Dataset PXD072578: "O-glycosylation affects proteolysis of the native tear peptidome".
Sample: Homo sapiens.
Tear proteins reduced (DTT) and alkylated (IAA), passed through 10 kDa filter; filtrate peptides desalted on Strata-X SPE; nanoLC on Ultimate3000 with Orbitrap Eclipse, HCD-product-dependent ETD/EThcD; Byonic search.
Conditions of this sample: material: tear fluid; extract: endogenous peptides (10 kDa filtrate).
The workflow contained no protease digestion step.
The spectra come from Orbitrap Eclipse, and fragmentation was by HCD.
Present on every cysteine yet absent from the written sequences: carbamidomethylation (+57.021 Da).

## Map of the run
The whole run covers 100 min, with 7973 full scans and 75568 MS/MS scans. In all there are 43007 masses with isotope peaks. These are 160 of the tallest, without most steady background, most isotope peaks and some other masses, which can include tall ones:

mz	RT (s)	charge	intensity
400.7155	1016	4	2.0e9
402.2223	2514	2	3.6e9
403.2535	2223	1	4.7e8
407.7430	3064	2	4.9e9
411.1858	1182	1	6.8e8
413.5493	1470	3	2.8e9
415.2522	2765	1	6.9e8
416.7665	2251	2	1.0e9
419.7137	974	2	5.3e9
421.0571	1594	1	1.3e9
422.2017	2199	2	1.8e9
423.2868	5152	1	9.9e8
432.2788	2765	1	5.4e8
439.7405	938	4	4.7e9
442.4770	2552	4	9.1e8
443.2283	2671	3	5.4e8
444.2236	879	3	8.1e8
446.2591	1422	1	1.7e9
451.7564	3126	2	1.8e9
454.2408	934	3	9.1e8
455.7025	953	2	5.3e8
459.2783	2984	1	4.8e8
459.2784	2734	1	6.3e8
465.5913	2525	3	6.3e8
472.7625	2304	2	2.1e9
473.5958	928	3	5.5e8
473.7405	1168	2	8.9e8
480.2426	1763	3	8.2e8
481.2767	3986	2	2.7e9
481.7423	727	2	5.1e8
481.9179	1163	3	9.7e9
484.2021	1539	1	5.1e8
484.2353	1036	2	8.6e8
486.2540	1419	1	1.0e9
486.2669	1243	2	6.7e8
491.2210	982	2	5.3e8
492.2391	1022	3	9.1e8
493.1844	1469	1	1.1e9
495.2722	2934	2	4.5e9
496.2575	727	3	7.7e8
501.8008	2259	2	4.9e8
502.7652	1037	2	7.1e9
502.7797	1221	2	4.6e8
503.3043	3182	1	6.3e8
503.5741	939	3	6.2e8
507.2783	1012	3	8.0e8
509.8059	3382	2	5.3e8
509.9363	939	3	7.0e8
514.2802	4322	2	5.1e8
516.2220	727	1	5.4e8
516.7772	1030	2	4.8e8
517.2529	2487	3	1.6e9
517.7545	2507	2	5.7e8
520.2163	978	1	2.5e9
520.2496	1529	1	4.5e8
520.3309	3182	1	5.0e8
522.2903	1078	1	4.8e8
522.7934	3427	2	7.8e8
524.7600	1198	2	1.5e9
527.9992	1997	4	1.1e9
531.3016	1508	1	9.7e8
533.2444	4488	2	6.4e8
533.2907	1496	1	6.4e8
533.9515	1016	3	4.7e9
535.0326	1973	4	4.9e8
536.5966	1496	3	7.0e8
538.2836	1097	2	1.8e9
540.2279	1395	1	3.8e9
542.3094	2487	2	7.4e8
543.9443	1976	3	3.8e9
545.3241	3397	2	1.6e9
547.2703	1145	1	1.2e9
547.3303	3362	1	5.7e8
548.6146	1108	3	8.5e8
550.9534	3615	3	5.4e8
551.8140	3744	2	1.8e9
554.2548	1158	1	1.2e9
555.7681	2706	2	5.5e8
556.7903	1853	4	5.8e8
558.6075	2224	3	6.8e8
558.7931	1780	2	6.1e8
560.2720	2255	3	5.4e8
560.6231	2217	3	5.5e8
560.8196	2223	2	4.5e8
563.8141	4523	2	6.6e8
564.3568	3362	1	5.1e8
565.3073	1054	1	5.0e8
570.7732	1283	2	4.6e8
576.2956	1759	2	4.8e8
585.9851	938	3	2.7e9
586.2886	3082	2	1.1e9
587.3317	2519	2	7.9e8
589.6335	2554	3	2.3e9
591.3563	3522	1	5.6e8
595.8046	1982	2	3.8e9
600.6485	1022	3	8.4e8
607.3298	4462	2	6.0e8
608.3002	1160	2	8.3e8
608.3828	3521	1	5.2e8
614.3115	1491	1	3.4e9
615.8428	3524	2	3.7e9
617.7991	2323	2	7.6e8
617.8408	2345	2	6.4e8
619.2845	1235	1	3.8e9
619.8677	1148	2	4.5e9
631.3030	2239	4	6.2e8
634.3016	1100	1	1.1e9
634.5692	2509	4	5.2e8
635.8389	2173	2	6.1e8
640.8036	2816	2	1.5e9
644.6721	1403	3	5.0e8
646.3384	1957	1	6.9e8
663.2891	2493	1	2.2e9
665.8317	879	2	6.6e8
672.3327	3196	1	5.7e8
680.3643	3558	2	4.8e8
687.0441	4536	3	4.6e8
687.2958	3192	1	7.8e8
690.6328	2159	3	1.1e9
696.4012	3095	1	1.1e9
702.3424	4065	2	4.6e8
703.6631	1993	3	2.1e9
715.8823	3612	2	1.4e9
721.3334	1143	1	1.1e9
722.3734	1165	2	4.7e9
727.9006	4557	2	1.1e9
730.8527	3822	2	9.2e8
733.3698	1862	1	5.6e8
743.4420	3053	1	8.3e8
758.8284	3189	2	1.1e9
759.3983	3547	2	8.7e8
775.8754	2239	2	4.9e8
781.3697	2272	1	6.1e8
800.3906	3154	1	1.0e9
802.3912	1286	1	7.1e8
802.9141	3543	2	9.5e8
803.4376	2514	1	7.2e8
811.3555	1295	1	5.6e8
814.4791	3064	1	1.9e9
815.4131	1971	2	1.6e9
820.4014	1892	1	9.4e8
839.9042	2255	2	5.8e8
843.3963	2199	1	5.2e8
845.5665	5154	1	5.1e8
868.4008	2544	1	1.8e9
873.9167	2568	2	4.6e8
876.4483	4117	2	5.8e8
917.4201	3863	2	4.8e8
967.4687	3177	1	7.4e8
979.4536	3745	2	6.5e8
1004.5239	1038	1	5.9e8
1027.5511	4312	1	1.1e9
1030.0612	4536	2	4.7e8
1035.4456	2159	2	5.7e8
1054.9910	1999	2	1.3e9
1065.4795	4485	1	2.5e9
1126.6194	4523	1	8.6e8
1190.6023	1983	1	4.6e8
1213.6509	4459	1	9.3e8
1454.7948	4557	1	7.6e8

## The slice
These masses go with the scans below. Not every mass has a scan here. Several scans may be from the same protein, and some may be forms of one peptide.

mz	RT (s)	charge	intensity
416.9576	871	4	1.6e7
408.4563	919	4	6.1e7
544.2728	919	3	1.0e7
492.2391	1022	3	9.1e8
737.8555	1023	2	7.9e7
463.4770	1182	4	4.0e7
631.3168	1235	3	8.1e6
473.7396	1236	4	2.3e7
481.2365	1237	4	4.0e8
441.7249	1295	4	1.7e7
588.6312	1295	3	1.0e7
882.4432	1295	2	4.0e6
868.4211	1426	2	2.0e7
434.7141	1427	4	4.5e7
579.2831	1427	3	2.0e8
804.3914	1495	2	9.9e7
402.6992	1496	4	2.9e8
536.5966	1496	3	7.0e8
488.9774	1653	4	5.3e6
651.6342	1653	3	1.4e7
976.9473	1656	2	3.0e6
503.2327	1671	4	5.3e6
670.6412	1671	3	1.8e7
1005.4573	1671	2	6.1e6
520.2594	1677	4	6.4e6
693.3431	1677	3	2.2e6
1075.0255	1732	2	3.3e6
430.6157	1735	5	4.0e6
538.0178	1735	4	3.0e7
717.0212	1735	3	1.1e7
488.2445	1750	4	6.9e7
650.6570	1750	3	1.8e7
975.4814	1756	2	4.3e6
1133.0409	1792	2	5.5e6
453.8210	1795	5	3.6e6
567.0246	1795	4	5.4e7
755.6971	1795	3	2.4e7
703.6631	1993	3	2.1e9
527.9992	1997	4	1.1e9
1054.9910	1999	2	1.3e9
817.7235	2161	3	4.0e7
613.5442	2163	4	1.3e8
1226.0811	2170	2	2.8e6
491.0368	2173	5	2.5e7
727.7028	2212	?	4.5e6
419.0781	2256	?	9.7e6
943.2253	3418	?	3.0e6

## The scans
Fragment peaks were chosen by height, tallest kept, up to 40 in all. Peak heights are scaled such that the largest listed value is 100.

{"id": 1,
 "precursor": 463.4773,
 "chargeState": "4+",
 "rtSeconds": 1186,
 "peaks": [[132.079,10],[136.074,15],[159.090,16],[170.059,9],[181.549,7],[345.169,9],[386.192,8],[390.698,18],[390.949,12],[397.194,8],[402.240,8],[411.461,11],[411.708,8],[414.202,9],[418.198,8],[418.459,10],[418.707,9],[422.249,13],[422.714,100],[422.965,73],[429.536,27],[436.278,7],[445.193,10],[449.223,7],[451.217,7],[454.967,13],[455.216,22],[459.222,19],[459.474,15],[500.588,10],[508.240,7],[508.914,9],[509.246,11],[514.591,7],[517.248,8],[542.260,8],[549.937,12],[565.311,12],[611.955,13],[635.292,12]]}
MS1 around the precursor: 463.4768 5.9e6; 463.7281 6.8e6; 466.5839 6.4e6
Best hit: WRNRCQNRDVRQY (probable, 90%)
Protein: Lysozyme C (LYZ, P61626)
Peaks accounted for: 565.311 [y4]; 451.217 [b6²⁺]; 508.240 [b7²⁺]; 429.536 [b9³⁺]; 514.591 [b11³⁺]; 449.223 [y3-NH3]; 635.292 [b9-NH3²⁺]; 459.222 [p-NH3⁴⁺]; 136.074 [imm(Y)]; 159.090 [imm(W)]; 459.474 [p-NH3⁴⁺ iso1]

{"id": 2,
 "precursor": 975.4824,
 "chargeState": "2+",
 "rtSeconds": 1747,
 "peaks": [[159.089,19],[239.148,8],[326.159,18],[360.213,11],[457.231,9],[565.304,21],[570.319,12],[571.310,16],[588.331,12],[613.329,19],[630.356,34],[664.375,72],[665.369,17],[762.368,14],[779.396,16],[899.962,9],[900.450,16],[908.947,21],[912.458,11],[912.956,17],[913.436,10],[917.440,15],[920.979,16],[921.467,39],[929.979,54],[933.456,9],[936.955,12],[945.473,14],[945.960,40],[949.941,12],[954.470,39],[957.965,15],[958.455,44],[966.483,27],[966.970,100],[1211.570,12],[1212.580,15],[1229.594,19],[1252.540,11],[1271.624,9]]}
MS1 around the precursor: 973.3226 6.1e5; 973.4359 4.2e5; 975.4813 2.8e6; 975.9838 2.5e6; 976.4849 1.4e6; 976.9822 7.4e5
Best hit: WRNRCQNRDVRQYV (probable, 90%)
Protein: Lysozyme C (LYZ, P61626)
Peaks accounted for: 565.304 [y4]; 664.375 [y5]; 779.396 [y6]; 457.231 [b3]; 613.329 [b4]; 762.368 [y6-NH3]; 326.159 [b2-NH3]; 966.483 [p-H2O²⁺]; 966.970 [p-NH3²⁺]; 159.089 [imm(W)]

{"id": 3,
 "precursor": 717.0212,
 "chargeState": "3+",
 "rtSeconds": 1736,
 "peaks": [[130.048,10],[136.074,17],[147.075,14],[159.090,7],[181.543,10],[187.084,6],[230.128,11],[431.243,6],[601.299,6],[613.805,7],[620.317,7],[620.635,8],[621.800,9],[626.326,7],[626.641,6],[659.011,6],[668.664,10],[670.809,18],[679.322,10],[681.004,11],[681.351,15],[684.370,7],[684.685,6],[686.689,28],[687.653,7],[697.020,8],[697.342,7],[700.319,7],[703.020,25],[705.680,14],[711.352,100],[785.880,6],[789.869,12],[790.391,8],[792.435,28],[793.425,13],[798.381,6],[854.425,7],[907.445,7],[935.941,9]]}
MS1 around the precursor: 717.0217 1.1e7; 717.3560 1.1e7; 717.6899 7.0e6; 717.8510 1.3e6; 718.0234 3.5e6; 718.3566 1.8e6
Best hit: AWRNRCQNRDVRQYVQ (probable, 90%)
Protein: Lysozyme C (LYZ, P61626)
Peaks accounted for: 147.075 [y1]; 792.435 [y6]; 907.445 [y7]; 684.370 [b5]; 621.800 [b9²⁺]; 679.322 [b10²⁺]; 130.048 [y1-NH3]; 670.809 [b10-NH3²⁺]; 798.381 [b12-NH3²⁺]; 230.128 [a2]; 711.352 [p-NH3³⁺]; 136.074 [imm(Y)]; 159.090 [imm(W)]

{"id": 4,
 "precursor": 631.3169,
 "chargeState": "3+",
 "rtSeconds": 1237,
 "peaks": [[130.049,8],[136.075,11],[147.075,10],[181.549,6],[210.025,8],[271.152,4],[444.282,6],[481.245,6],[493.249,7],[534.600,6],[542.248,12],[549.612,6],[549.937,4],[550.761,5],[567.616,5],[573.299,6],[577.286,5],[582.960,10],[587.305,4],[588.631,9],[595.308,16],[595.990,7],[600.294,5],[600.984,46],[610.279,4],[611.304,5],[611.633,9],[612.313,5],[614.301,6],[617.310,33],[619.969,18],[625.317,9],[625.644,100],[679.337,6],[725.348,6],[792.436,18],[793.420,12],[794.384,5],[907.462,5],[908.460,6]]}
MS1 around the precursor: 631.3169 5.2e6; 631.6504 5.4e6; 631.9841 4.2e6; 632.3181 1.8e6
Compared with scan 3, the neutral mass is about 257.11 Da lighter. The peaks in common include that scan's y1, y6 and y7. Moved by the same mass, divided by the ion's charge: scan 3's b9²⁺ to 493.249 (b7²⁺ here), b10²⁺ to 550.761 (b8²⁺ here).
Best hit: RNRCQNRDVRQYVQ (probable, 90%)
Protein: Lysozyme C (LYZ, P61626)
Peaks accounted for: 147.075 [y1]; 792.436 [y6]; 907.462 [y7]; 271.152 [b2]; 493.249 [b7²⁺]; 550.761 [b8²⁺]; 600.294 [b9²⁺]; 130.049 [y1-NH3]; 542.248 [b8-NH3²⁺]; 625.317 [p-H2O³⁺]; 625.644 [p-NH3³⁺]; 136.075 [imm(Y)]

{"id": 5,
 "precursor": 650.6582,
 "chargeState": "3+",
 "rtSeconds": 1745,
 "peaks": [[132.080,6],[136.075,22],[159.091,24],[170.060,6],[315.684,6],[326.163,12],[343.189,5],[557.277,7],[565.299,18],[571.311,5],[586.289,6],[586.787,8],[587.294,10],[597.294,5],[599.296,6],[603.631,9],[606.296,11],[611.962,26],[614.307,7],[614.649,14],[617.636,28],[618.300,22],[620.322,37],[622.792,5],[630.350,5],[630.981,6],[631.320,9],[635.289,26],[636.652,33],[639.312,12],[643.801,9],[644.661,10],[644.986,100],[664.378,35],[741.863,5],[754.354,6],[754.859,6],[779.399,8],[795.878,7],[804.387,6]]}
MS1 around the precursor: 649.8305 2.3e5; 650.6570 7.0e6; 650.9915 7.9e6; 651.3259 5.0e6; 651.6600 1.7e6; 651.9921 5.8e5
Same neutral mass as scan 2, at another charge and at about the same time. The peaks in common include that scan's y4, y5 and y6.
Best hit: WRNRCQNRDVRQYV (probable, 90%)
Protein: Lysozyme C (LYZ, P61626)
Peaks accounted for: 565.299 [y4]; 664.378 [y5]; 779.399 [y6]; 804.387 [y12²⁺]; 343.189 [b2]; 586.289 [b8²⁺]; 643.801 [b9²⁺]; 795.878 [y12-NH3²⁺]; 326.163 [b2-NH3]; 635.289 [b9-NH3²⁺]; 644.661 [p-H2O³⁺]; 644.986 [p-NH3³⁺]; 136.075 [imm(Y)]; 159.091 [imm(W)]; 586.787 [b8²⁺ iso1]; 587.294 [b8²⁺ iso2]

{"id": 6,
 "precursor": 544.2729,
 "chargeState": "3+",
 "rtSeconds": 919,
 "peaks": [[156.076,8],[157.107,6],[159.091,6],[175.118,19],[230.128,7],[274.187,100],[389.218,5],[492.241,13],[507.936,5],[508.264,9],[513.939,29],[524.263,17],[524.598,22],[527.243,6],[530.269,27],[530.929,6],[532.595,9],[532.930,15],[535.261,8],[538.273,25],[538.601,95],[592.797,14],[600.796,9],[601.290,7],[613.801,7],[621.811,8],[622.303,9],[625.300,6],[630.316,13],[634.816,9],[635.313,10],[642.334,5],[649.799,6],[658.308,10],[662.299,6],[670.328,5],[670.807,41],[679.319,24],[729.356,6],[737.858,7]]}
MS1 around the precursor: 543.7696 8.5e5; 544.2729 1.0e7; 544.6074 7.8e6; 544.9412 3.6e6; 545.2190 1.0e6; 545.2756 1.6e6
Compared with scan 3, this peptide measures about 518.24 Da lighter. Recurring here: scan 3's b9²⁺ and b10²⁺. Shifted by that mass: that scan's y6 to 274.187 (y2 here).
Best hit: AWRNRCQNRDVR (probable, 90%)
Protein: Lysozyme C (LYZ, P61626)
Peaks accounted for: 175.118 [y1]; 274.187 [y2]; 389.218 [y3]; 621.811 [b9²⁺]; 679.319 [b10²⁺]; 642.334 [y5-NH3]; 600.796 [y9-NH3²⁺]; 670.807 [b10-NH3²⁺]; 230.128 [a2]; 538.273 [p-H2O³⁺]; 538.601 [p-NH3³⁺]; 159.091 [imm(W)]

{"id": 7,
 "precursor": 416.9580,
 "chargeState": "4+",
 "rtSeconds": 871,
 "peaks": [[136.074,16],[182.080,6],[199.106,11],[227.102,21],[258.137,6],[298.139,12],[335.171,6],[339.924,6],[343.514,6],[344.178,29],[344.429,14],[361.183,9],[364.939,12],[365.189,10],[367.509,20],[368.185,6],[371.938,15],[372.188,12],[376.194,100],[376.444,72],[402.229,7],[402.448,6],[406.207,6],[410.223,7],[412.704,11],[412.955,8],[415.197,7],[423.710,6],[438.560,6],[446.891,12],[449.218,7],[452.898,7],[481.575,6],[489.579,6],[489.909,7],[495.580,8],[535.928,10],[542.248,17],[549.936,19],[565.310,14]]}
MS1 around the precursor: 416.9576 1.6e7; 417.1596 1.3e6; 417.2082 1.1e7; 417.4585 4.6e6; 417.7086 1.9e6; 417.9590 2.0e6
Against scan 1, this peptide measures about 186.08 Da lighter. Recurring here: that scan's y4. Shifted by that mass, divided by the ion's charge: that scan's b7²⁺ to 415.197 (b6²⁺ here), b9³⁺ to 367.509 (b8³⁺ here).
Best hit: RNRCQNRDVRQY (probable, 90%)
Protein: Lysozyme C (LYZ, P61626)
Peaks accounted for: 182.080 [y1]; 565.310 [y4]; 415.197 [b6²⁺]; 367.509 [b8³⁺]; 449.218 [y3-NH3]; 410.223 [b3-NH3]; 542.248 [b8-NH3²⁺]; 412.704 [p-NH3⁴⁺]; 136.074 [imm(Y)]; 412.955 [p-NH3⁴⁺ iso1]

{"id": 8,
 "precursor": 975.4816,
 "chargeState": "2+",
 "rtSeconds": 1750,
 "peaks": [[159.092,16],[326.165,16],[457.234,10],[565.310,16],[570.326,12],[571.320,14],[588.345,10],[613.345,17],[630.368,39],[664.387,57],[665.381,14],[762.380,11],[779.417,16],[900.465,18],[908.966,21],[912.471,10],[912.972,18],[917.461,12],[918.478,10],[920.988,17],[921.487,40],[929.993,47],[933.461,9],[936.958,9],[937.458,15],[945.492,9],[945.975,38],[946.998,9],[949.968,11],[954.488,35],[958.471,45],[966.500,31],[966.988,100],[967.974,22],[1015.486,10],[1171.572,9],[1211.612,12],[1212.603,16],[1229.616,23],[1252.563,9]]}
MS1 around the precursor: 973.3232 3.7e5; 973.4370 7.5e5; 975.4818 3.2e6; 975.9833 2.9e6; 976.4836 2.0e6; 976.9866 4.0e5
The same precursor as scan 2 and at about the same time. Shared peaks include that scan's b3, y4 and y5.
Best hit: WRNRCQNRDVRQYV (probable, 90%)
Protein: Lysozyme C (LYZ, P61626)
Peaks accounted for: 565.310 [y4]; 664.387 [y5]; 779.417 [y6]; 457.234 [b3]; 613.345 [b4]; 1015.486 [b7]; 1171.572 [b8]; 762.380 [y6-NH3]; 918.478 [y7-NH3]; 326.165 [b2-NH3]; 966.500 [p-H2O²⁺]; 966.988 [p-NH3²⁺]; 159.092 [imm(W)]

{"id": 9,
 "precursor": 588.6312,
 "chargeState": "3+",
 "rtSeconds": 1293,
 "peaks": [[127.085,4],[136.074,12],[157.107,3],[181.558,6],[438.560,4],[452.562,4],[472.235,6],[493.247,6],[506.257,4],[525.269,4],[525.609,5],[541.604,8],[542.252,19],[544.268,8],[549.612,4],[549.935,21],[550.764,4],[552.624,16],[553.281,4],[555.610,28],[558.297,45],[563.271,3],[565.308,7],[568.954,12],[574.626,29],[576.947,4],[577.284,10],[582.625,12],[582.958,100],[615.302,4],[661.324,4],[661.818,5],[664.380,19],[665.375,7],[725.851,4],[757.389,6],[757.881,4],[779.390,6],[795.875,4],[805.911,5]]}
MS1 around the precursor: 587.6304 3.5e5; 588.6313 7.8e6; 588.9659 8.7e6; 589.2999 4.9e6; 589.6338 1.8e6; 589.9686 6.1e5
Compared with scan 4, this peptide measures about 128.06 Da lighter. Recurring here: that scan's b7²⁺ and b8²⁺. Shifted by that mass: that scan's y6 to 664.380 (y5 here), y7 to 779.390 (y6 here).
Best hit: RNRCQNRDVRQYV (probable, 90%)
Protein: Lysozyme C (LYZ, P61626)
Peaks accounted for: 565.308 [y4]; 664.380 [y5]; 779.390 [y6]; 525.269 [y8²⁺]; 493.247 [b7²⁺]; 550.764 [b8²⁺]; 795.875 [y12-NH3²⁺]; 542.252 [b8-NH3²⁺]; 582.625 [p-H2O³⁺]; 582.958 [p-NH3³⁺]; 136.074 [imm(Y)]

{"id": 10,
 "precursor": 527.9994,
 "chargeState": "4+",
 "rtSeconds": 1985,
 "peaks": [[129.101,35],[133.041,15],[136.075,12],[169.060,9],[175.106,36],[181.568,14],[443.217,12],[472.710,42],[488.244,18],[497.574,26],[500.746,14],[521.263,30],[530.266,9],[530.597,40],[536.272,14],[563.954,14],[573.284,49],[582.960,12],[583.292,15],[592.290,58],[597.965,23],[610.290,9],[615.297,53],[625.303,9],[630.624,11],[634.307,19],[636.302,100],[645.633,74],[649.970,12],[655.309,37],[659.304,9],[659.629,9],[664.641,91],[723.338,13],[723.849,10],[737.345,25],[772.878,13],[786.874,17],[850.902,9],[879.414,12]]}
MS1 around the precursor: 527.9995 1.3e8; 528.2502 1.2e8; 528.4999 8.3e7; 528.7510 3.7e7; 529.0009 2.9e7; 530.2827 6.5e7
Best hit: NRCQNRDVRQYVQGCGV (probable, 95%)
Protein: Lysozyme C (LYZ, P61626)
Peaks accounted for: 175.106 [y2]; 583.292 [y10²⁺]; 472.710 [b7²⁺]; 443.217 [b10³⁺]; 497.574 [b11³⁺]; 530.597 [b12³⁺]; 573.284 [b13³⁺]; 592.290 [b14³⁺]; 645.633 [b15³⁺]; 664.641 [b16³⁺]; 737.345 [b11-NH3²⁺]; 786.874 [b12-NH3²⁺]; 850.902 [b13-NH3²⁺]; 879.414 [b14-NH3²⁺]; 133.041 [imm(C(cam))]; 136.075 [imm(Y)]

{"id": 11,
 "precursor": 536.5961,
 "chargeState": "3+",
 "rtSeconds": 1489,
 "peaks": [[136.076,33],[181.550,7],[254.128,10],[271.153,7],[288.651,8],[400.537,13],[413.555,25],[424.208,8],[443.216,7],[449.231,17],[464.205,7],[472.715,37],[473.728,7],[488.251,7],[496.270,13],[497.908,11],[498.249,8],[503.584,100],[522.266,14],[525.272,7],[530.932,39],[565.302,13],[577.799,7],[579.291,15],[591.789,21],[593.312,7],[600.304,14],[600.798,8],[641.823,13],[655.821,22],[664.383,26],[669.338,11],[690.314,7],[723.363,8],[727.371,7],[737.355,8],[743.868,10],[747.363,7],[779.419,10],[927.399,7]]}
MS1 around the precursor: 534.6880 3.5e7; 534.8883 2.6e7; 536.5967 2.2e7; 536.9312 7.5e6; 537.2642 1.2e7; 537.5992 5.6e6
Relative to scan 9, the neutral mass is about 156.11 Da lighter. Recurring here: that scan's y4, y5 and y8²⁺. Moved by the same mass, divided by the ion's charge: that scan's b8²⁺ to 472.715 (b7²⁺ here).
Best hit: NRCQNRDVRQYV (confident, 99%)
Protein: Lysozyme C (LYZ, P61626)
Peaks accounted for: 565.302 [y4]; 664.383 [y5]; 779.419 [y6]; 525.272 [y8²⁺]; 669.338 [y10²⁺]; 747.363 [y11²⁺]; 271.153 [b2]; 472.715 [b7²⁺]; 600.304 [b9²⁺]; 254.128 [b2-NH3]; 927.399 [b7-NH3]; 464.205 [b7-NH3²⁺]; 591.789 [b9-NH3²⁺]; 655.821 [b10-NH3²⁺]; 737.355 [b11-NH3²⁺]; 530.932 [p-NH3³⁺]; 136.076 [imm(Y)]

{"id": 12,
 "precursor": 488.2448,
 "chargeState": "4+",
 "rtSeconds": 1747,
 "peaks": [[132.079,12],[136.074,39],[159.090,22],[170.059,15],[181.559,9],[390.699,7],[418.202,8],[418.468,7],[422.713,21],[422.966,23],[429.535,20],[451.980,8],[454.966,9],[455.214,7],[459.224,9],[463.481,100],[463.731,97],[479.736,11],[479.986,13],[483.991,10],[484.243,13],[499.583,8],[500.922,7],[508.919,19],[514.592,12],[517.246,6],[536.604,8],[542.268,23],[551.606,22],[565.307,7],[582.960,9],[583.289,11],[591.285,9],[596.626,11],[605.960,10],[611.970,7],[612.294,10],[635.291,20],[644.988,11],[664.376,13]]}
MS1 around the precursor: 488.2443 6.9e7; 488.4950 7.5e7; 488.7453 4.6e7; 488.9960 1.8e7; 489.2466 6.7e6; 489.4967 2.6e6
Relative to scan 1, this peptide measures about 99.07 Da heavier. Shared peaks include scan 1's b9³⁺ and b11³⁺. Shifted by that mass: scan 1's y4 to 664.376 (y5 here).
Best hit: WRNRCQNRDVRQYV (probable, 90%)
Protein: Lysozyme C (LYZ, P61626)
Peaks accounted for: 565.307 [y4]; 664.376 [y5]; 536.604 [y12³⁺]; 429.535 [b9³⁺]; 514.592 [b11³⁺]; 635.291 [b9-NH3²⁺]; 483.991 [p-NH3⁴⁺]; 136.074 [imm(Y)]; 159.090 [imm(W)]; 484.243 [p-NH3⁴⁺ iso1]

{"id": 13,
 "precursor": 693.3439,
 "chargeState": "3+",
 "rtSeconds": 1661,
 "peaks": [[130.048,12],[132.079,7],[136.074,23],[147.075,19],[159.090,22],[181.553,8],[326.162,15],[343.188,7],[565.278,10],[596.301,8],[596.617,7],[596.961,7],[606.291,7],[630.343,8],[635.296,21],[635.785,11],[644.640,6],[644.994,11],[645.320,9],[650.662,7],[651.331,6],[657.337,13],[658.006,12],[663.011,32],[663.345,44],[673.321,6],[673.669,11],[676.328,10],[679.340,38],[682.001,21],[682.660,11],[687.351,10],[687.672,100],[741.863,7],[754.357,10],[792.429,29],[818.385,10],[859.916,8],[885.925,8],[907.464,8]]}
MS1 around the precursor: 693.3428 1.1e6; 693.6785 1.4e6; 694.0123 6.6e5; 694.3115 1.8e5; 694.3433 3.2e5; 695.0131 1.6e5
Against scan 3, the neutral mass is about 71.03 Da lighter. The peaks in common include that scan's y1, y6 and y7.
Best hit: WRNRCQNRDVRQYVQ (probable, 90%)
Protein: Lysozyme C (LYZ, P61626)
Peaks accounted for: 147.075 [y1]; 792.429 [y6]; 907.464 [y7]; 343.188 [b2]; 130.048 [y1-NH3]; 859.916 [y13-NH3²⁺]; 326.162 [b2-NH3]; 596.301 [b4-NH3]; 635.296 [b9-NH3²⁺]; 687.351 [p-H2O³⁺]; 687.672 [p-NH3³⁺]; 136.074 [imm(Y)]; 159.090 [imm(W)]

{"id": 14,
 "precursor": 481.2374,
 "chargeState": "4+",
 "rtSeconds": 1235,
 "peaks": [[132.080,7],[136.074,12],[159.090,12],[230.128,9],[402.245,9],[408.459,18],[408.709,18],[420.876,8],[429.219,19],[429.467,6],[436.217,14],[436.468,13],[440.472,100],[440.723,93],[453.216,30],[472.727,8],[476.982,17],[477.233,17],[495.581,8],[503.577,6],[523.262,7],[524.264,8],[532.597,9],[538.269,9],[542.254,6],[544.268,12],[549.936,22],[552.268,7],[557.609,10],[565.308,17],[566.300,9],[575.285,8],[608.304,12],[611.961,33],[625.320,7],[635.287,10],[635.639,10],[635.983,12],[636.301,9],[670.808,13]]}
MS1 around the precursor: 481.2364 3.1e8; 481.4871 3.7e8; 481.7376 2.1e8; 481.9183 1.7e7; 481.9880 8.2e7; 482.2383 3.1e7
Compared with scan 1, the neutral mass is about 71.04 Da heavier. Shared peaks include that scan's y4. Moved by the same mass, divided by the ion's charge: that scan's b9³⁺ to 453.216 (b10³⁺ here), b11³⁺ to 538.269 (b12³⁺ here).
Best hit: AWRNRCQNRDVRQY (possible, 60%); else anything else (possible, 40%)
Protein: Lysozyme C (LYZ, P61626), if the peptide is right
Peaks accounted for: 565.308 [y4]; 503.577 [y11³⁺]; 453.216 [b10³⁺]; 538.269 [b12³⁺]; 670.808 [b10-NH3²⁺]; 230.128 [a2]; 476.982 [p-NH3⁴⁺]; 136.074 [imm(Y)]; 159.090 [imm(W)]; 477.233 [p-NH3⁴⁺ iso1]

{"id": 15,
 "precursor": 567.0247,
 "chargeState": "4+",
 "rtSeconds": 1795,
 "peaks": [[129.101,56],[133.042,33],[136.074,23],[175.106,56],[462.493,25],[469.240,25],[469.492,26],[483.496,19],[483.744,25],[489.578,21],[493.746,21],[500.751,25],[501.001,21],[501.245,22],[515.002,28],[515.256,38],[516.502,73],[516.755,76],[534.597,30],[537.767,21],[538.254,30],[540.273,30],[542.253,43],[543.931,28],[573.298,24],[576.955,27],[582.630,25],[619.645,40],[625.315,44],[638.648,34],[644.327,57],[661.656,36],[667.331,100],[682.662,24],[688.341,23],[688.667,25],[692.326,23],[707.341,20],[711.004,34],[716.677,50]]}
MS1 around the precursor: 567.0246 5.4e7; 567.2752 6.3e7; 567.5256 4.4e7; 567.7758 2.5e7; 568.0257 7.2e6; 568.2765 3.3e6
Against scan 10, this peptide measures about 156.10 Da heavier. Shared peaks include that scan's y2. Moved by the same mass, divided by the ion's charge: scan 10's b12³⁺ to 582.630 (b13³⁺ here), b13³⁺ to 625.315 (b14³⁺ here), b14³⁺ to 644.327 (b15³⁺ here), b16³⁺ to 716.677 (b17³⁺ here).
Best hit: RNRCQNRDVRQYVQGCGV (probable, 90%)
Protein: Lysozyme C (LYZ, P61626)
Peaks accounted for: 175.106 [y2]; 582.630 [b13³⁺]; 625.315 [b14³⁺]; 644.327 [b15³⁺]; 716.677 [b17³⁺]; 542.253 [b8-NH3²⁺]; 133.042 [imm(C(cam))]; 136.074 [imm(Y)]

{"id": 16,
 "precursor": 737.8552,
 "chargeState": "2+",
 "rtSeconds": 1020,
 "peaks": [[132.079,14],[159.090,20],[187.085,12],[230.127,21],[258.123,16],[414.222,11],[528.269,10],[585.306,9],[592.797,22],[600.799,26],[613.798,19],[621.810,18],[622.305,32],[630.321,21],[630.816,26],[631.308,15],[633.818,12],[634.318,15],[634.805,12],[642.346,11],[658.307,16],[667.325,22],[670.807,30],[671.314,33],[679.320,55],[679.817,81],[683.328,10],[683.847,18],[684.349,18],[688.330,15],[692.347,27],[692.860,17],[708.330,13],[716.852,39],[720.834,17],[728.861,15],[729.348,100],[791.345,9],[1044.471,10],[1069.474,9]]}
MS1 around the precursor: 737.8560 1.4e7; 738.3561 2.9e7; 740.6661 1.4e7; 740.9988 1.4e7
Best hit: AWRNRCQNRDV (confident, 99%)
Protein: Lysozyme C (LYZ, P61626)
Peaks accounted for: 631.308 [y5]; 791.345 [y6]; 258.123 [b2]; 414.222 [b3]; 528.269 [b4]; 621.810 [b9²⁺]; 679.320 [b10²⁺]; 1044.471 [y8-NH3]; 1069.474 [b8-NH3]; 670.807 [b10-NH3²⁺]; 230.127 [a2]; 728.861 [p-H2O²⁺]; 729.348 [p-NH3²⁺]; 159.090 [imm(W)]; 671.314 [b10-NH3²⁺ iso1]; 679.817 [b10²⁺ iso1]

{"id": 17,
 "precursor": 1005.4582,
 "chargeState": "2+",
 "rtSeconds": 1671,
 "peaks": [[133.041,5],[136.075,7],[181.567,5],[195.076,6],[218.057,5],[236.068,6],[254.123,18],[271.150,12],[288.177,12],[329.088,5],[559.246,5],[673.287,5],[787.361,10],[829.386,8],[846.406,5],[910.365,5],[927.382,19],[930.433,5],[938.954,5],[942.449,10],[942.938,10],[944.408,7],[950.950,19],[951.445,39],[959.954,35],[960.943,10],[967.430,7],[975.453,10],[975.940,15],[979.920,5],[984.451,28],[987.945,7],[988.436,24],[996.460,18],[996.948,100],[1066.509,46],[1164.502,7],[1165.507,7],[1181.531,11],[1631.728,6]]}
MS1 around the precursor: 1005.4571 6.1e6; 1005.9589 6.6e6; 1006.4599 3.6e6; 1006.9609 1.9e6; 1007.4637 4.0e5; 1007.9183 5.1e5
Relative to scan 11, this peptide measures about 402.14 Da heavier. Recurring here: that scan's b2. Shifted by that mass: that scan's y4 to 967.430 (y8 here), y5 to 1066.509 (y9 here), y6 to 1181.531 (y10 here).
Best hit: NRCQNRDVRQYVQGCG (probable, 90%)
Protein: Lysozyme C (LYZ, P61626)
Peaks accounted for: 236.068 [y2]; 967.430 [y8]; 1066.509 [y9]; 1181.531 [y10]; 271.150 [b2]; 559.246 [b4]; 673.287 [b5]; 829.386 [b6]; 944.408 [b7]; 218.057 [y2-H2O]; 1164.502 [y10-NH3]; 254.123 [b2-NH3]; 927.382 [b7-NH3]; 996.460 [p-H2O²⁺]; 996.948 [p-NH3²⁺]; 133.041 [imm(C(cam))]; 136.075 [imm(Y)]; 1165.507 [y10-NH3 iso1]

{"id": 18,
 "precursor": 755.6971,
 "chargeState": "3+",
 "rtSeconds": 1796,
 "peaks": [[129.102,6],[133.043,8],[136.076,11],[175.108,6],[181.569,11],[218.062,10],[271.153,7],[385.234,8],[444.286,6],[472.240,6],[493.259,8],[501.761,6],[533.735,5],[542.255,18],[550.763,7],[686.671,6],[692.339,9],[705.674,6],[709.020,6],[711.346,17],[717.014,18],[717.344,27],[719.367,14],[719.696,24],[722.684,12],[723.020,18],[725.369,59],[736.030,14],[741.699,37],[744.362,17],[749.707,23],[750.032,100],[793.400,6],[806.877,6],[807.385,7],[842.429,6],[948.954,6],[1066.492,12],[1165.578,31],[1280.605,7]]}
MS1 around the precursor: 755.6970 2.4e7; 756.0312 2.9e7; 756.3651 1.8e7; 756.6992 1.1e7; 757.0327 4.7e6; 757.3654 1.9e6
Against scan 4, this peptide measures about 373.14 Da heavier. Recurring here: that scan's b2 and b8²⁺. Shifted by that mass: that scan's y6 to 1165.578 (y10 here), y7 to 1280.605 (y11 here).
Best hit: RNRCQNRDVRQYVQGCGV (probable, 90%)
Protein: Lysozyme C (LYZ, P61626)
Peaks accounted for: 175.108 [y2]; 1165.578 [y10]; 1280.605 [y11]; 271.153 [b2]; 550.763 [b8²⁺]; 542.255 [b8-NH3²⁺]; 749.707 [p-H2O³⁺]; 750.032 [p-NH3³⁺]; 133.043 [imm(C(cam))]; 136.076 [imm(Y)]

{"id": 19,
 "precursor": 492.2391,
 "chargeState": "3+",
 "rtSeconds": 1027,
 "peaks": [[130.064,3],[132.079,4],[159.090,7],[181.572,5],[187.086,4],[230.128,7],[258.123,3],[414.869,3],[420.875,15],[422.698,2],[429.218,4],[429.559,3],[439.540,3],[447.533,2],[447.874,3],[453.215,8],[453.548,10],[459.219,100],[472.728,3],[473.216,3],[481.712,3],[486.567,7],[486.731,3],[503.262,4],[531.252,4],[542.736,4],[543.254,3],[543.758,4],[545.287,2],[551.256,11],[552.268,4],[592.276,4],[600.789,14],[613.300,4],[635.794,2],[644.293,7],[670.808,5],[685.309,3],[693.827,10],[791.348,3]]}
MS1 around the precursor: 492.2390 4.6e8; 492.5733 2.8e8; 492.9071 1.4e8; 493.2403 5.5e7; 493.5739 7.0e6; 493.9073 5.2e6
Best hit: AWRNRCQNRDV (confident, 99%)
Protein: Lysozyme C (LYZ, P61626)
Peaks accounted for: 503.262 [y4]; 791.348 [y6]; 531.252 [y8²⁺]; 258.123 [b2]; 422.698 [b6²⁺]; 486.731 [b7²⁺]; 543.758 [b8²⁺]; 613.300 [y5-H2O]; 600.789 [y9-NH3²⁺]; 693.827 [y10-NH3²⁺]; 670.808 [b10-NH3²⁺]; 230.128 [a2]; 486.567 [p-NH3³⁺]; 159.090 [imm(W)]

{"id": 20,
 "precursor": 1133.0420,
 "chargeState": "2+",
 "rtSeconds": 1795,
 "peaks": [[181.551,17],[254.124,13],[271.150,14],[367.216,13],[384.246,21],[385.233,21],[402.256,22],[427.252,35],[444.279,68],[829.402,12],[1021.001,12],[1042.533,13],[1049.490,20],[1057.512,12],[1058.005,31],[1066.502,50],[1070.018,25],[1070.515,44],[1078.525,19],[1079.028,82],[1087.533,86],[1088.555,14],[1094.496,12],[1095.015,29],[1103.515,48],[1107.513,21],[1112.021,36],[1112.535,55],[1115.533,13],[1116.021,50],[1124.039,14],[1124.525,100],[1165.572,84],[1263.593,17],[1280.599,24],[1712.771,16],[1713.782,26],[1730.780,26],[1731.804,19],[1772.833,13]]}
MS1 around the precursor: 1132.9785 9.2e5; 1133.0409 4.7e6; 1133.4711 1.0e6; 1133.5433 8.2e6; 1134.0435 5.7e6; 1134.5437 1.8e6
The same neutral mass as scan 18, at another charge and at about the same time. Recurring here: that scan's b2, y10 and y11.
Best hit: RNRCQNRDVRQYVQGCGV (probable, 90%)
Protein: Lysozyme C (LYZ, P61626)
Peaks accounted for: 1066.502 [y9]; 1165.572 [y10]; 1280.599 [y11]; 271.150 [b2]; 427.252 [b3]; 254.124 [b2-NH3]; 1124.039 [p-H2O²⁺]; 1124.525 [p-NH3²⁺]

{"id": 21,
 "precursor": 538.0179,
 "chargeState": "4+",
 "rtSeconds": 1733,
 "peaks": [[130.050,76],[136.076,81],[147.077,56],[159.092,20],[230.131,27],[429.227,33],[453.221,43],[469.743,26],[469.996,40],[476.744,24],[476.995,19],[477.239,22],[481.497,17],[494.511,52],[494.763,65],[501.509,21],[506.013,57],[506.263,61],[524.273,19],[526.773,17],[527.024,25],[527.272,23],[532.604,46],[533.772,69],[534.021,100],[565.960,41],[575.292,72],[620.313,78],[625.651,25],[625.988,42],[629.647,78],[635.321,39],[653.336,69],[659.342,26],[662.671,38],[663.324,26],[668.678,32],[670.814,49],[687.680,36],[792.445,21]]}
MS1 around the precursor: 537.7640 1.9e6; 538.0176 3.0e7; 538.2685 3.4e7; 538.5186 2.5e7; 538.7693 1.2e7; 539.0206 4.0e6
Best hit: AWRNRCQNRDVRQYVQ (probable, 90%)
Protein: Lysozyme C (LYZ, P61626)
Peaks accounted for: 147.077 [y1]; 792.445 [y6]; 653.336 [y10²⁺]; 453.221 [b10³⁺]; 635.321 [b14³⁺]; 130.050 [y1-NH3]; 670.814 [b10-NH3²⁺]; 230.131 [a2]; 533.772 [p-NH3⁴⁺]; 136.076 [imm(Y)]; 159.092 [imm(W)]; 534.021 [p-NH3⁴⁺ iso1]

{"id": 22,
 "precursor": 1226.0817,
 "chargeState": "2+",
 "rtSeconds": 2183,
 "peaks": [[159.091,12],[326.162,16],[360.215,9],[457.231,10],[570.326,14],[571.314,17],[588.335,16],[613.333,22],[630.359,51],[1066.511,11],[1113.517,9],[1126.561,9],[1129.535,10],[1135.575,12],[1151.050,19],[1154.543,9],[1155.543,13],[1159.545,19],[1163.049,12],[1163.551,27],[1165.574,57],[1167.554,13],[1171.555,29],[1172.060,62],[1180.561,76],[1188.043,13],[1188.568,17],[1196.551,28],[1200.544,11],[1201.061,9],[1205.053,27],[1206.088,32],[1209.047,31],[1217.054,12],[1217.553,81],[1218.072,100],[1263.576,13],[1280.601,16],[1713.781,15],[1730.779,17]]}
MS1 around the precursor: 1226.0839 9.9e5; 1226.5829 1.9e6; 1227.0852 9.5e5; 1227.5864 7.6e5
Relative to scan 18, this peptide measures about 186.08 Da heavier. Recurring here: that scan's y10 and y11. Moved by the same mass: scan 18's b2 to 457.231 (b3 here).
Best hit: WRNRCQNRDVRQYVQGCGV (probable, 90%)
Protein: Lysozyme C (LYZ, P61626)
Peaks accounted for: 1066.511 [y9]; 1165.574 [y10]; 1280.601 [y11]; 457.231 [b3]; 613.333 [b4]; 1171.555 [b8]; 1167.554 [b18²⁺]; 1263.576 [y11-NH3]; 326.162 [b2-NH3]; 1154.543 [b8-NH3]; 1217.553 [p-NH3²⁺]; 159.091 [imm(W)]

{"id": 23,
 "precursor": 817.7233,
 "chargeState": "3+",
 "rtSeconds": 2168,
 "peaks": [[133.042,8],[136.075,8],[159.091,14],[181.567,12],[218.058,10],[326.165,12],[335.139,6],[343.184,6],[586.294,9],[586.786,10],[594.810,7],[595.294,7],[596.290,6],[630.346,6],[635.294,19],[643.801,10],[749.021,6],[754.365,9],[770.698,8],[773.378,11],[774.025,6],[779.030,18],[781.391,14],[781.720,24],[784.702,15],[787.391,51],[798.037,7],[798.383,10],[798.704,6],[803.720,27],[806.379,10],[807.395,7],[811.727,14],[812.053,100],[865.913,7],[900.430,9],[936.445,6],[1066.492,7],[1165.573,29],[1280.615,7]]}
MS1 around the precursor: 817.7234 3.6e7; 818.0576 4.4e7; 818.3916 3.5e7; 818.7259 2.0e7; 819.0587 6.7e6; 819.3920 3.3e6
The same neutral mass as scan 22, in a different charge state and at about the same time. Shared peaks include scan 22's y9, y10 and y11.
Best hit: WRNRCQNRDVRQYVQGCGV (probable, 90%)
Protein: Lysozyme C (LYZ, P61626)
Peaks accounted for: 335.139 [y3]; 1066.492 [y9]; 1165.573 [y10]; 1280.615 [y11]; 343.184 [b2]; 773.378 [b5]; 586.294 [b8²⁺]; 643.801 [b9²⁺]; 326.165 [b2-NH3]; 635.294 [b9-NH3²⁺]; 811.727 [p-H2O³⁺]; 812.053 [p-NH3³⁺]; 218.058 [internal-GC]; 133.042 [imm(C(cam))]; 136.075 [imm(Y)]; 159.091 [imm(W)]

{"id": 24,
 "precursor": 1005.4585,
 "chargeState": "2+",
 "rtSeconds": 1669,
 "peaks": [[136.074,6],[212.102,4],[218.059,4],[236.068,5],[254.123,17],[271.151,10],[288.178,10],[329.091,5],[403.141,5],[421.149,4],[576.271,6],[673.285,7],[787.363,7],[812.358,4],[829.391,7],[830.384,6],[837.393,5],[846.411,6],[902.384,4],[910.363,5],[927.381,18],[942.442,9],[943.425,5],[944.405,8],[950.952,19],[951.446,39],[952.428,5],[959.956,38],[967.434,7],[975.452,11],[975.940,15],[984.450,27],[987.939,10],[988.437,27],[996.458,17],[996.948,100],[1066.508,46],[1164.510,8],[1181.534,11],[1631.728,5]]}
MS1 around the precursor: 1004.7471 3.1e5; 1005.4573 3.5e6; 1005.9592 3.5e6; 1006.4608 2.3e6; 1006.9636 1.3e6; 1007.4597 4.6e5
The same precursor as scan 17 and at about the same time. The peaks in common include scan 17's b2, b5, b6, b7, y2, y8, y9 and y10.
Best hit: NRCQNRDVRQYVQGCG (probable, 90%)
Protein: Lysozyme C (LYZ, P61626)
Peaks accounted for: 236.068 [y2]; 421.149 [y4]; 967.434 [y8]; 1066.508 [y9]; 1181.534 [y10]; 271.151 [b2]; 673.285 [b5]; 829.391 [b6]; 944.405 [b7]; 218.059 [y2-H2O]; 403.141 [y4-H2O]; 1164.510 [y10-NH3]; 254.123 [b2-NH3]; 812.358 [b6-NH3]; 927.381 [b7-NH3]; 996.458 [p-H2O²⁺]; 996.948 [p-NH3²⁺]; 136.074 [imm(Y)]

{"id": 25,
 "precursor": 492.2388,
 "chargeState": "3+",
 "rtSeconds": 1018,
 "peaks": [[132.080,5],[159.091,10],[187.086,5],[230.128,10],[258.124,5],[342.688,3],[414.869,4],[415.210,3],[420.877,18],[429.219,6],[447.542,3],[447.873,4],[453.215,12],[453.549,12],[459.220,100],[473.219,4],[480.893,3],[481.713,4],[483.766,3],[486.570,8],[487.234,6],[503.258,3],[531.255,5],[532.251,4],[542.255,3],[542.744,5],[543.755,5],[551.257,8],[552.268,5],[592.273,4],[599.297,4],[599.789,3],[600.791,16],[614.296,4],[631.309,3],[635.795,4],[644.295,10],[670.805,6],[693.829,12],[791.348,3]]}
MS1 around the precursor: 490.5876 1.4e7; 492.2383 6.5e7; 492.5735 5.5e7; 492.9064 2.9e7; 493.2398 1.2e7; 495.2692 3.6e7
The same precursor as scan 19 and at about the same time. Recurring here: scan 19's b2, b8²⁺, y4, y6 and y8²⁺.
Best hit: AWRNRCQNRDV (confident, 99%)
Protein: Lysozyme C (LYZ, P61626)
Peaks accounted for: 503.258 [y4]; 791.348 [y6]; 531.255 [y8²⁺]; 258.124 [b2]; 342.688 [b5²⁺]; 543.755 [b8²⁺]; 614.296 [y5-NH3]; 600.791 [y9-NH3²⁺]; 693.829 [y10-NH3²⁺]; 670.805 [b10-NH3²⁺]; 230.128 [a2]; 486.570 [p-NH3³⁺]; 159.091 [imm(W)]

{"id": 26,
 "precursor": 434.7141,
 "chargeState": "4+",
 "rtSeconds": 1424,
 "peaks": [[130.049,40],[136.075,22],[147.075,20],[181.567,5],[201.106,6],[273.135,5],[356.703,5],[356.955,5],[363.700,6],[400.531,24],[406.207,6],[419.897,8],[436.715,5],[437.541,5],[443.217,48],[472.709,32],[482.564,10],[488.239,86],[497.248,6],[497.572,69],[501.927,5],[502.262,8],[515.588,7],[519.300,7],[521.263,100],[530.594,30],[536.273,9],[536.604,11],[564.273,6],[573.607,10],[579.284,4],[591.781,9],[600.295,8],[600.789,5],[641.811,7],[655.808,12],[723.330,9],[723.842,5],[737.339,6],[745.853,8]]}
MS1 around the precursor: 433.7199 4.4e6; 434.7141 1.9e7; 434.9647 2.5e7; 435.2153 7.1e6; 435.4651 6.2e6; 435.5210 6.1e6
Against scan 10, the neutral mass is about 373.14 Da lighter. The peaks in common include that scan's b7²⁺, b10³⁺, b11³⁺ and b12³⁺.
Best hit: NRCQNRDVRQYVQ (probable, 90%)
Protein: Lysozyme C (LYZ, P61626)
Peaks accounted for: 147.075 [y1]; 406.207 [y12⁴⁺]; 472.709 [b7²⁺]; 600.295 [b9²⁺]; 400.531 [b9³⁺]; 443.217 [b10³⁺]; 745.853 [b11²⁺]; 497.572 [b11³⁺]; 530.594 [b12³⁺]; 130.049 [y1-NH3]; 591.781 [b9-NH3²⁺]; 655.808 [b10-NH3²⁺]; 737.339 [b11-NH3²⁺]; 579.284 [p³⁺]; 136.075 [imm(Y)]

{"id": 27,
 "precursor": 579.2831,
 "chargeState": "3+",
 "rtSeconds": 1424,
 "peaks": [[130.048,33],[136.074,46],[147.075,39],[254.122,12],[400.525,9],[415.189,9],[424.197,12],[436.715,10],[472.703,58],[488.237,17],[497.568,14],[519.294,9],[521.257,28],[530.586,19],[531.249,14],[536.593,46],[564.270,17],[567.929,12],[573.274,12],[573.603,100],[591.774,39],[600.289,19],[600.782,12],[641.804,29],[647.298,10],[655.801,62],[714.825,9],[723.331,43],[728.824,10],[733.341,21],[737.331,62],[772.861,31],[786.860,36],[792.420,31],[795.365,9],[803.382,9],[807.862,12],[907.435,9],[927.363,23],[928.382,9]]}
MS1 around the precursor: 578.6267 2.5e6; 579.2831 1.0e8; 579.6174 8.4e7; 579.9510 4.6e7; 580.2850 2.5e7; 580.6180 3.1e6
The same neutral mass as scan 26, at another charge and at about the same time. Recurring here: scan 26's b7²⁺, b9²⁺ and y1.
Best hit: NRCQNRDVRQYVQ (probable, 90%)
Protein: Lysozyme C (LYZ, P61626)
Peaks accounted for: 147.075 [y1]; 792.420 [y6]; 733.341 [y11²⁺]; 415.189 [b6²⁺]; 472.703 [b7²⁺]; 600.289 [b9²⁺]; 130.048 [y1-NH3]; 254.122 [b2-NH3]; 927.363 [b7-NH3]; 591.774 [b9-NH3²⁺]; 655.801 [b10-NH3²⁺]; 737.331 [b11-NH3²⁺]; 786.860 [b12-NH3²⁺]; 573.274 [p-H2O³⁺]; 573.603 [p-NH3³⁺]; 136.074 [imm(Y)]

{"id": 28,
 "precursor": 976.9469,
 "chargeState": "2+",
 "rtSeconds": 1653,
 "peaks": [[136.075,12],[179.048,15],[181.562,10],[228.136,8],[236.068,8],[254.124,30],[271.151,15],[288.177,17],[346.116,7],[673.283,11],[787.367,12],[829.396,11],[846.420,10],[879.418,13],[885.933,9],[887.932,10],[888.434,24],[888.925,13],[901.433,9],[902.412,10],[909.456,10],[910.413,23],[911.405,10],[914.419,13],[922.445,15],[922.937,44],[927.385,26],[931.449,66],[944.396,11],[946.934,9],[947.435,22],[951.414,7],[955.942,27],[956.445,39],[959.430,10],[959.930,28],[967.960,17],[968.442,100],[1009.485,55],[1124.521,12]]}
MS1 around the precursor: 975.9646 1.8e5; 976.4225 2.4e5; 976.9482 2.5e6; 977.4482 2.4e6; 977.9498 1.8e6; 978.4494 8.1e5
Relative to scan 17, this peptide measures about 57.02 Da lighter. Recurring here: scan 17's b2, b5, b6 and b7. Moved by the same mass: scan 17's y2 to 179.048 (y1 here), y8 to 910.413 (y7 here), y9 to 1009.485 (y8 here), y10 to 1124.521 (y9 here).
Best hit: NRCQNRDVRQYVQGC (confident, 99%)
Protein: Lysozyme C (LYZ, P61626)
Peaks accounted for: 179.048 [y1]; 236.068 [y2]; 910.413 [y7]; 1009.485 [y8]; 1124.521 [y9]; 271.151 [b2]; 673.283 [b5]; 829.396 [b6]; 944.396 [b7]; 887.932 [b14²⁺]; 346.116 [y3-H2O]; 911.405 [y14-NH3²⁺]; 254.124 [b2-NH3]; 927.385 [b7-NH3]; 879.418 [b14-NH3²⁺]; 967.960 [p-H2O²⁺]; 968.442 [p-NH3²⁺]; 136.075 [imm(Y)]

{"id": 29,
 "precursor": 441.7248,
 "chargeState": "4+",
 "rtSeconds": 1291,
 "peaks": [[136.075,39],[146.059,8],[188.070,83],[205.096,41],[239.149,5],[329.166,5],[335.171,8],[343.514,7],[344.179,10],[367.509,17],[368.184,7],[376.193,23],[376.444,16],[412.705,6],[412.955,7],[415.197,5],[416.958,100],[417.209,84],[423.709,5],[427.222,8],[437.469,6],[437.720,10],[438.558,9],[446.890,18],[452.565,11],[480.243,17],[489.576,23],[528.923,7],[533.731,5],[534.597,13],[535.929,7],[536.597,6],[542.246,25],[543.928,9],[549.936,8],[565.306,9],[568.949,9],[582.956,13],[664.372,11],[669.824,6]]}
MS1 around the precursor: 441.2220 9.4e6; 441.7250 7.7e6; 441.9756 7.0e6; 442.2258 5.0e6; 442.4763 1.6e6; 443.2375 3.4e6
Against scan 7, this peptide measures about 99.07 Da heavier. The peaks in common include that scan's b6²⁺ and b8³⁺. Moved by the same mass: scan 7's y4 to 664.372 (y5 here).
Best hit: RNRCQNRDVRQYV (confident, 99%)
Protein: Lysozyme C (LYZ, P61626)
Peaks accounted for: 565.306 [y4]; 664.372 [y5]; 536.597 [y12³⁺]; 415.197 [b6²⁺]; 329.166 [b7³⁺]; 367.509 [b8³⁺]; 452.565 [b10³⁺]; 542.246 [b8-NH3²⁺]; 669.824 [b10-NH3²⁺]; 437.469 [p-NH3⁴⁺]; 136.075 [imm(Y)]; 437.720 [p-NH3⁴⁺ iso1]

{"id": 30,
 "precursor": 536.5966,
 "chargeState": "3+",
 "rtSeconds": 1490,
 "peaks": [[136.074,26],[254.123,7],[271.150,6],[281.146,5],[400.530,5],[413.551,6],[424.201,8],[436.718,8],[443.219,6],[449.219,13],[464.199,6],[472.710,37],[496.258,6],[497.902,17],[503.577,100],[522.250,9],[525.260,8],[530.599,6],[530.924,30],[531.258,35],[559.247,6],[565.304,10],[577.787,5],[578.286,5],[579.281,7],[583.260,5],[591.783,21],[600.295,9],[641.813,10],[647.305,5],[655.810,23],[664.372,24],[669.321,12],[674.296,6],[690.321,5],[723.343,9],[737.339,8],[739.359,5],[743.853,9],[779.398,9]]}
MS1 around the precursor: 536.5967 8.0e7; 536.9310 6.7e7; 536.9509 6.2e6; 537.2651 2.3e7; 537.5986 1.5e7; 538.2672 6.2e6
The same precursor as scan 11 and at about the same time. Shared peaks include that scan's b2, b7²⁺, b9²⁺, y4 and y5.
Best hit: NRCQNRDVRQYV (confident, 99%)
Protein: Lysozyme C (LYZ, P61626)
Peaks accounted for: 281.146 [y2]; 565.304 [y4]; 664.372 [y5]; 779.398 [y6]; 669.321 [y10²⁺]; 271.150 [b2]; 559.247 [b4]; 472.710 [b7²⁺]; 522.250 [b8²⁺]; 600.295 [b9²⁺]; 254.123 [b2-NH3]; 464.199 [b7-NH3²⁺]; 591.783 [b9-NH3²⁺]; 655.810 [b10-NH3²⁺]; 737.339 [b11-NH3²⁺]; 530.599 [p-H2O³⁺]; 530.924 [p-NH3³⁺]; 136.074 [imm(Y)]; 531.258 [p-NH3³⁺ iso1]

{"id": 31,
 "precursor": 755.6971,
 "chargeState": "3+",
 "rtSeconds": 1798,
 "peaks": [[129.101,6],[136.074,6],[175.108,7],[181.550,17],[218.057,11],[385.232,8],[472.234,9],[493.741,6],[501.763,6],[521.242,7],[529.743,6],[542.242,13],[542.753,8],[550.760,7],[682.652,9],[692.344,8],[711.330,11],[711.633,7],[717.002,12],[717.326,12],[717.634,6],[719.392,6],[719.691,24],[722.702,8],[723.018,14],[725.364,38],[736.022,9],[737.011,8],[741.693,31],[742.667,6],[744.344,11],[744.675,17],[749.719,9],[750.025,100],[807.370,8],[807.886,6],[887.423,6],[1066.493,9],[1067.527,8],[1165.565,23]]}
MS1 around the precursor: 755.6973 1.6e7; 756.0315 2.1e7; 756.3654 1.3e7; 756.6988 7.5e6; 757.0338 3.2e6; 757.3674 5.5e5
Same precursor as scan 18 and at about the same time. Recurring here: that scan's b8²⁺, y2 and y10.
Best hit: RNRCQNRDVRQYVQGCGV (possible, 60%); else anything else (possible, 40%)
Protein: Lysozyme C (LYZ, P61626), if the peptide is right
Peaks accounted for: 175.108 [y2]; 1066.493 [y9]; 1165.565 [y10]; 550.760 [b8²⁺]; 542.242 [b8-NH3²⁺]; 750.025 [p-NH3³⁺]; 136.074 [imm(Y)]

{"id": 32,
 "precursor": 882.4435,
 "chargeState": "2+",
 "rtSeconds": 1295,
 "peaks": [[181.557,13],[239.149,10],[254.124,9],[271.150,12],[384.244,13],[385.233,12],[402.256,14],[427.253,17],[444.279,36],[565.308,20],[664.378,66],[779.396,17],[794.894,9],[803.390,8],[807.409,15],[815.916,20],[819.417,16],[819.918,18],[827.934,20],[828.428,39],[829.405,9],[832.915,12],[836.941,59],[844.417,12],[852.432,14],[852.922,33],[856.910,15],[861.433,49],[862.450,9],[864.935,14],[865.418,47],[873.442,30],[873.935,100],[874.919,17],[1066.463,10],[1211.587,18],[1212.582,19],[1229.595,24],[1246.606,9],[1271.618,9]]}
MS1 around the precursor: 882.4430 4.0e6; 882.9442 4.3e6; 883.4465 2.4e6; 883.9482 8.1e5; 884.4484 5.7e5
Same neutral mass as scan 9, at another charge and at about the same time. The peaks in common include scan 9's y4, y5 and y6.
Best hit: RNRCQNRDVRQYV (probable, 90%)
Protein: Lysozyme C (LYZ, P61626)
Peaks accounted for: 565.308 [y4]; 664.378 [y5]; 779.396 [y6]; 271.150 [b2]; 427.253 [b3]; 254.124 [b2-NH3]; 873.442 [p-H2O²⁺]; 873.935 [p-NH3²⁺]

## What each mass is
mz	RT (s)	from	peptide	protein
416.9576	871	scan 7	RNRCQNRDVRQY	LYZ
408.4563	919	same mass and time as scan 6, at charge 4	AWRNRCQNRDVR	LYZ
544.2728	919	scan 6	AWRNRCQNRDVR	LYZ
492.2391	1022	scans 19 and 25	AWRNRCQNRDV	LYZ
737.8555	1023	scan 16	AWRNRCQNRDV	LYZ
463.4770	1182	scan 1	WRNRCQNRDVRQY	LYZ
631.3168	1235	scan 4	RNRCQNRDVRQYVQ	LYZ
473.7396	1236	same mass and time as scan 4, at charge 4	RNRCQNRDVRQYVQ	LYZ
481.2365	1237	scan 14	AWRNRCQNRDVRQY (uncertain)	LYZ, if the peptide is right
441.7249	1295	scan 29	RNRCQNRDVRQYV	LYZ
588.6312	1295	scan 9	RNRCQNRDVRQYV	LYZ
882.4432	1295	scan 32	RNRCQNRDVRQYV	LYZ
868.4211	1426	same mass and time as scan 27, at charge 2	NRCQNRDVRQYVQ	LYZ
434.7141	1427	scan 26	NRCQNRDVRQYVQ	LYZ
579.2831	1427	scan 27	NRCQNRDVRQYVQ	LYZ
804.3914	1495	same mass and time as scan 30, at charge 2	NRCQNRDVRQYV	LYZ
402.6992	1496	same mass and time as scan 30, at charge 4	NRCQNRDVRQYV	LYZ
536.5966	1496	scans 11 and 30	NRCQNRDVRQYV	LYZ
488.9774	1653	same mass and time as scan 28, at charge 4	NRCQNRDVRQYVQGC	LYZ
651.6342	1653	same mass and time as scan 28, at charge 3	NRCQNRDVRQYVQGC	LYZ
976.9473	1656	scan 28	NRCQNRDVRQYVQGC	LYZ
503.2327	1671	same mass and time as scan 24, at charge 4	NRCQNRDVRQYVQGCG	LYZ
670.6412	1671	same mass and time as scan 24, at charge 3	NRCQNRDVRQYVQGCG	LYZ
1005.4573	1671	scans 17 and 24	NRCQNRDVRQYVQGCG	LYZ
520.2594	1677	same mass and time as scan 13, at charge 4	WRNRCQNRDVRQYVQ	LYZ
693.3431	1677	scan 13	WRNRCQNRDVRQYVQ	LYZ
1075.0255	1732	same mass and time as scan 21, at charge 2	AWRNRCQNRDVRQYVQ	LYZ
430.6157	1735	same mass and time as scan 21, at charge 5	AWRNRCQNRDVRQYVQ	LYZ
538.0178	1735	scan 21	AWRNRCQNRDVRQYVQ	LYZ
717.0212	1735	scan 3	AWRNRCQNRDVRQYVQ	LYZ
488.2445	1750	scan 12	WRNRCQNRDVRQYV	LYZ
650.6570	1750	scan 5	WRNRCQNRDVRQYV	LYZ
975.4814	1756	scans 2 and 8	WRNRCQNRDVRQYV	LYZ
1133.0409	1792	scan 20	RNRCQNRDVRQYVQGCGV	LYZ
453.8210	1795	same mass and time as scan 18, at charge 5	RNRCQNRDVRQYVQGCGV	LYZ
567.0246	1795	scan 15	RNRCQNRDVRQYVQGCGV	LYZ
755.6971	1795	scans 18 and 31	RNRCQNRDVRQYVQGCGV	LYZ
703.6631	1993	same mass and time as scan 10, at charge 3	NRCQNRDVRQYVQGCGV	LYZ
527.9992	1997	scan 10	NRCQNRDVRQYVQGCGV	LYZ
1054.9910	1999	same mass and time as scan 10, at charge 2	NRCQNRDVRQYVQGCGV	LYZ
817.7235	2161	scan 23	WRNRCQNRDVRQYVQGCGV	LYZ
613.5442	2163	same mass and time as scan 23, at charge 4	WRNRCQNRDVRQYVQGCGV	LYZ
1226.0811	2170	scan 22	WRNRCQNRDVRQYVQGCGV	LYZ
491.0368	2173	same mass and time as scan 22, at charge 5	WRNRCQNRDVRQYVQGCGV	LYZ
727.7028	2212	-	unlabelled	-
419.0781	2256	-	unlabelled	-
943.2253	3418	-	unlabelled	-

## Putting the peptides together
- Scans 1, 2, 3, 4, 5, 6, 7, 8, 9, 10, 11, 12, 13, 15, 16, 17, 18, 19, 20, 21, 22, 23, 24, 25, 26, 27, 28, 29, 30 and 32: 16 peptides of Lysozyme C (LYZ, P61626). These scans cover residues 129-148 of its 148 residues. Scans 14 and 31 may belong here too.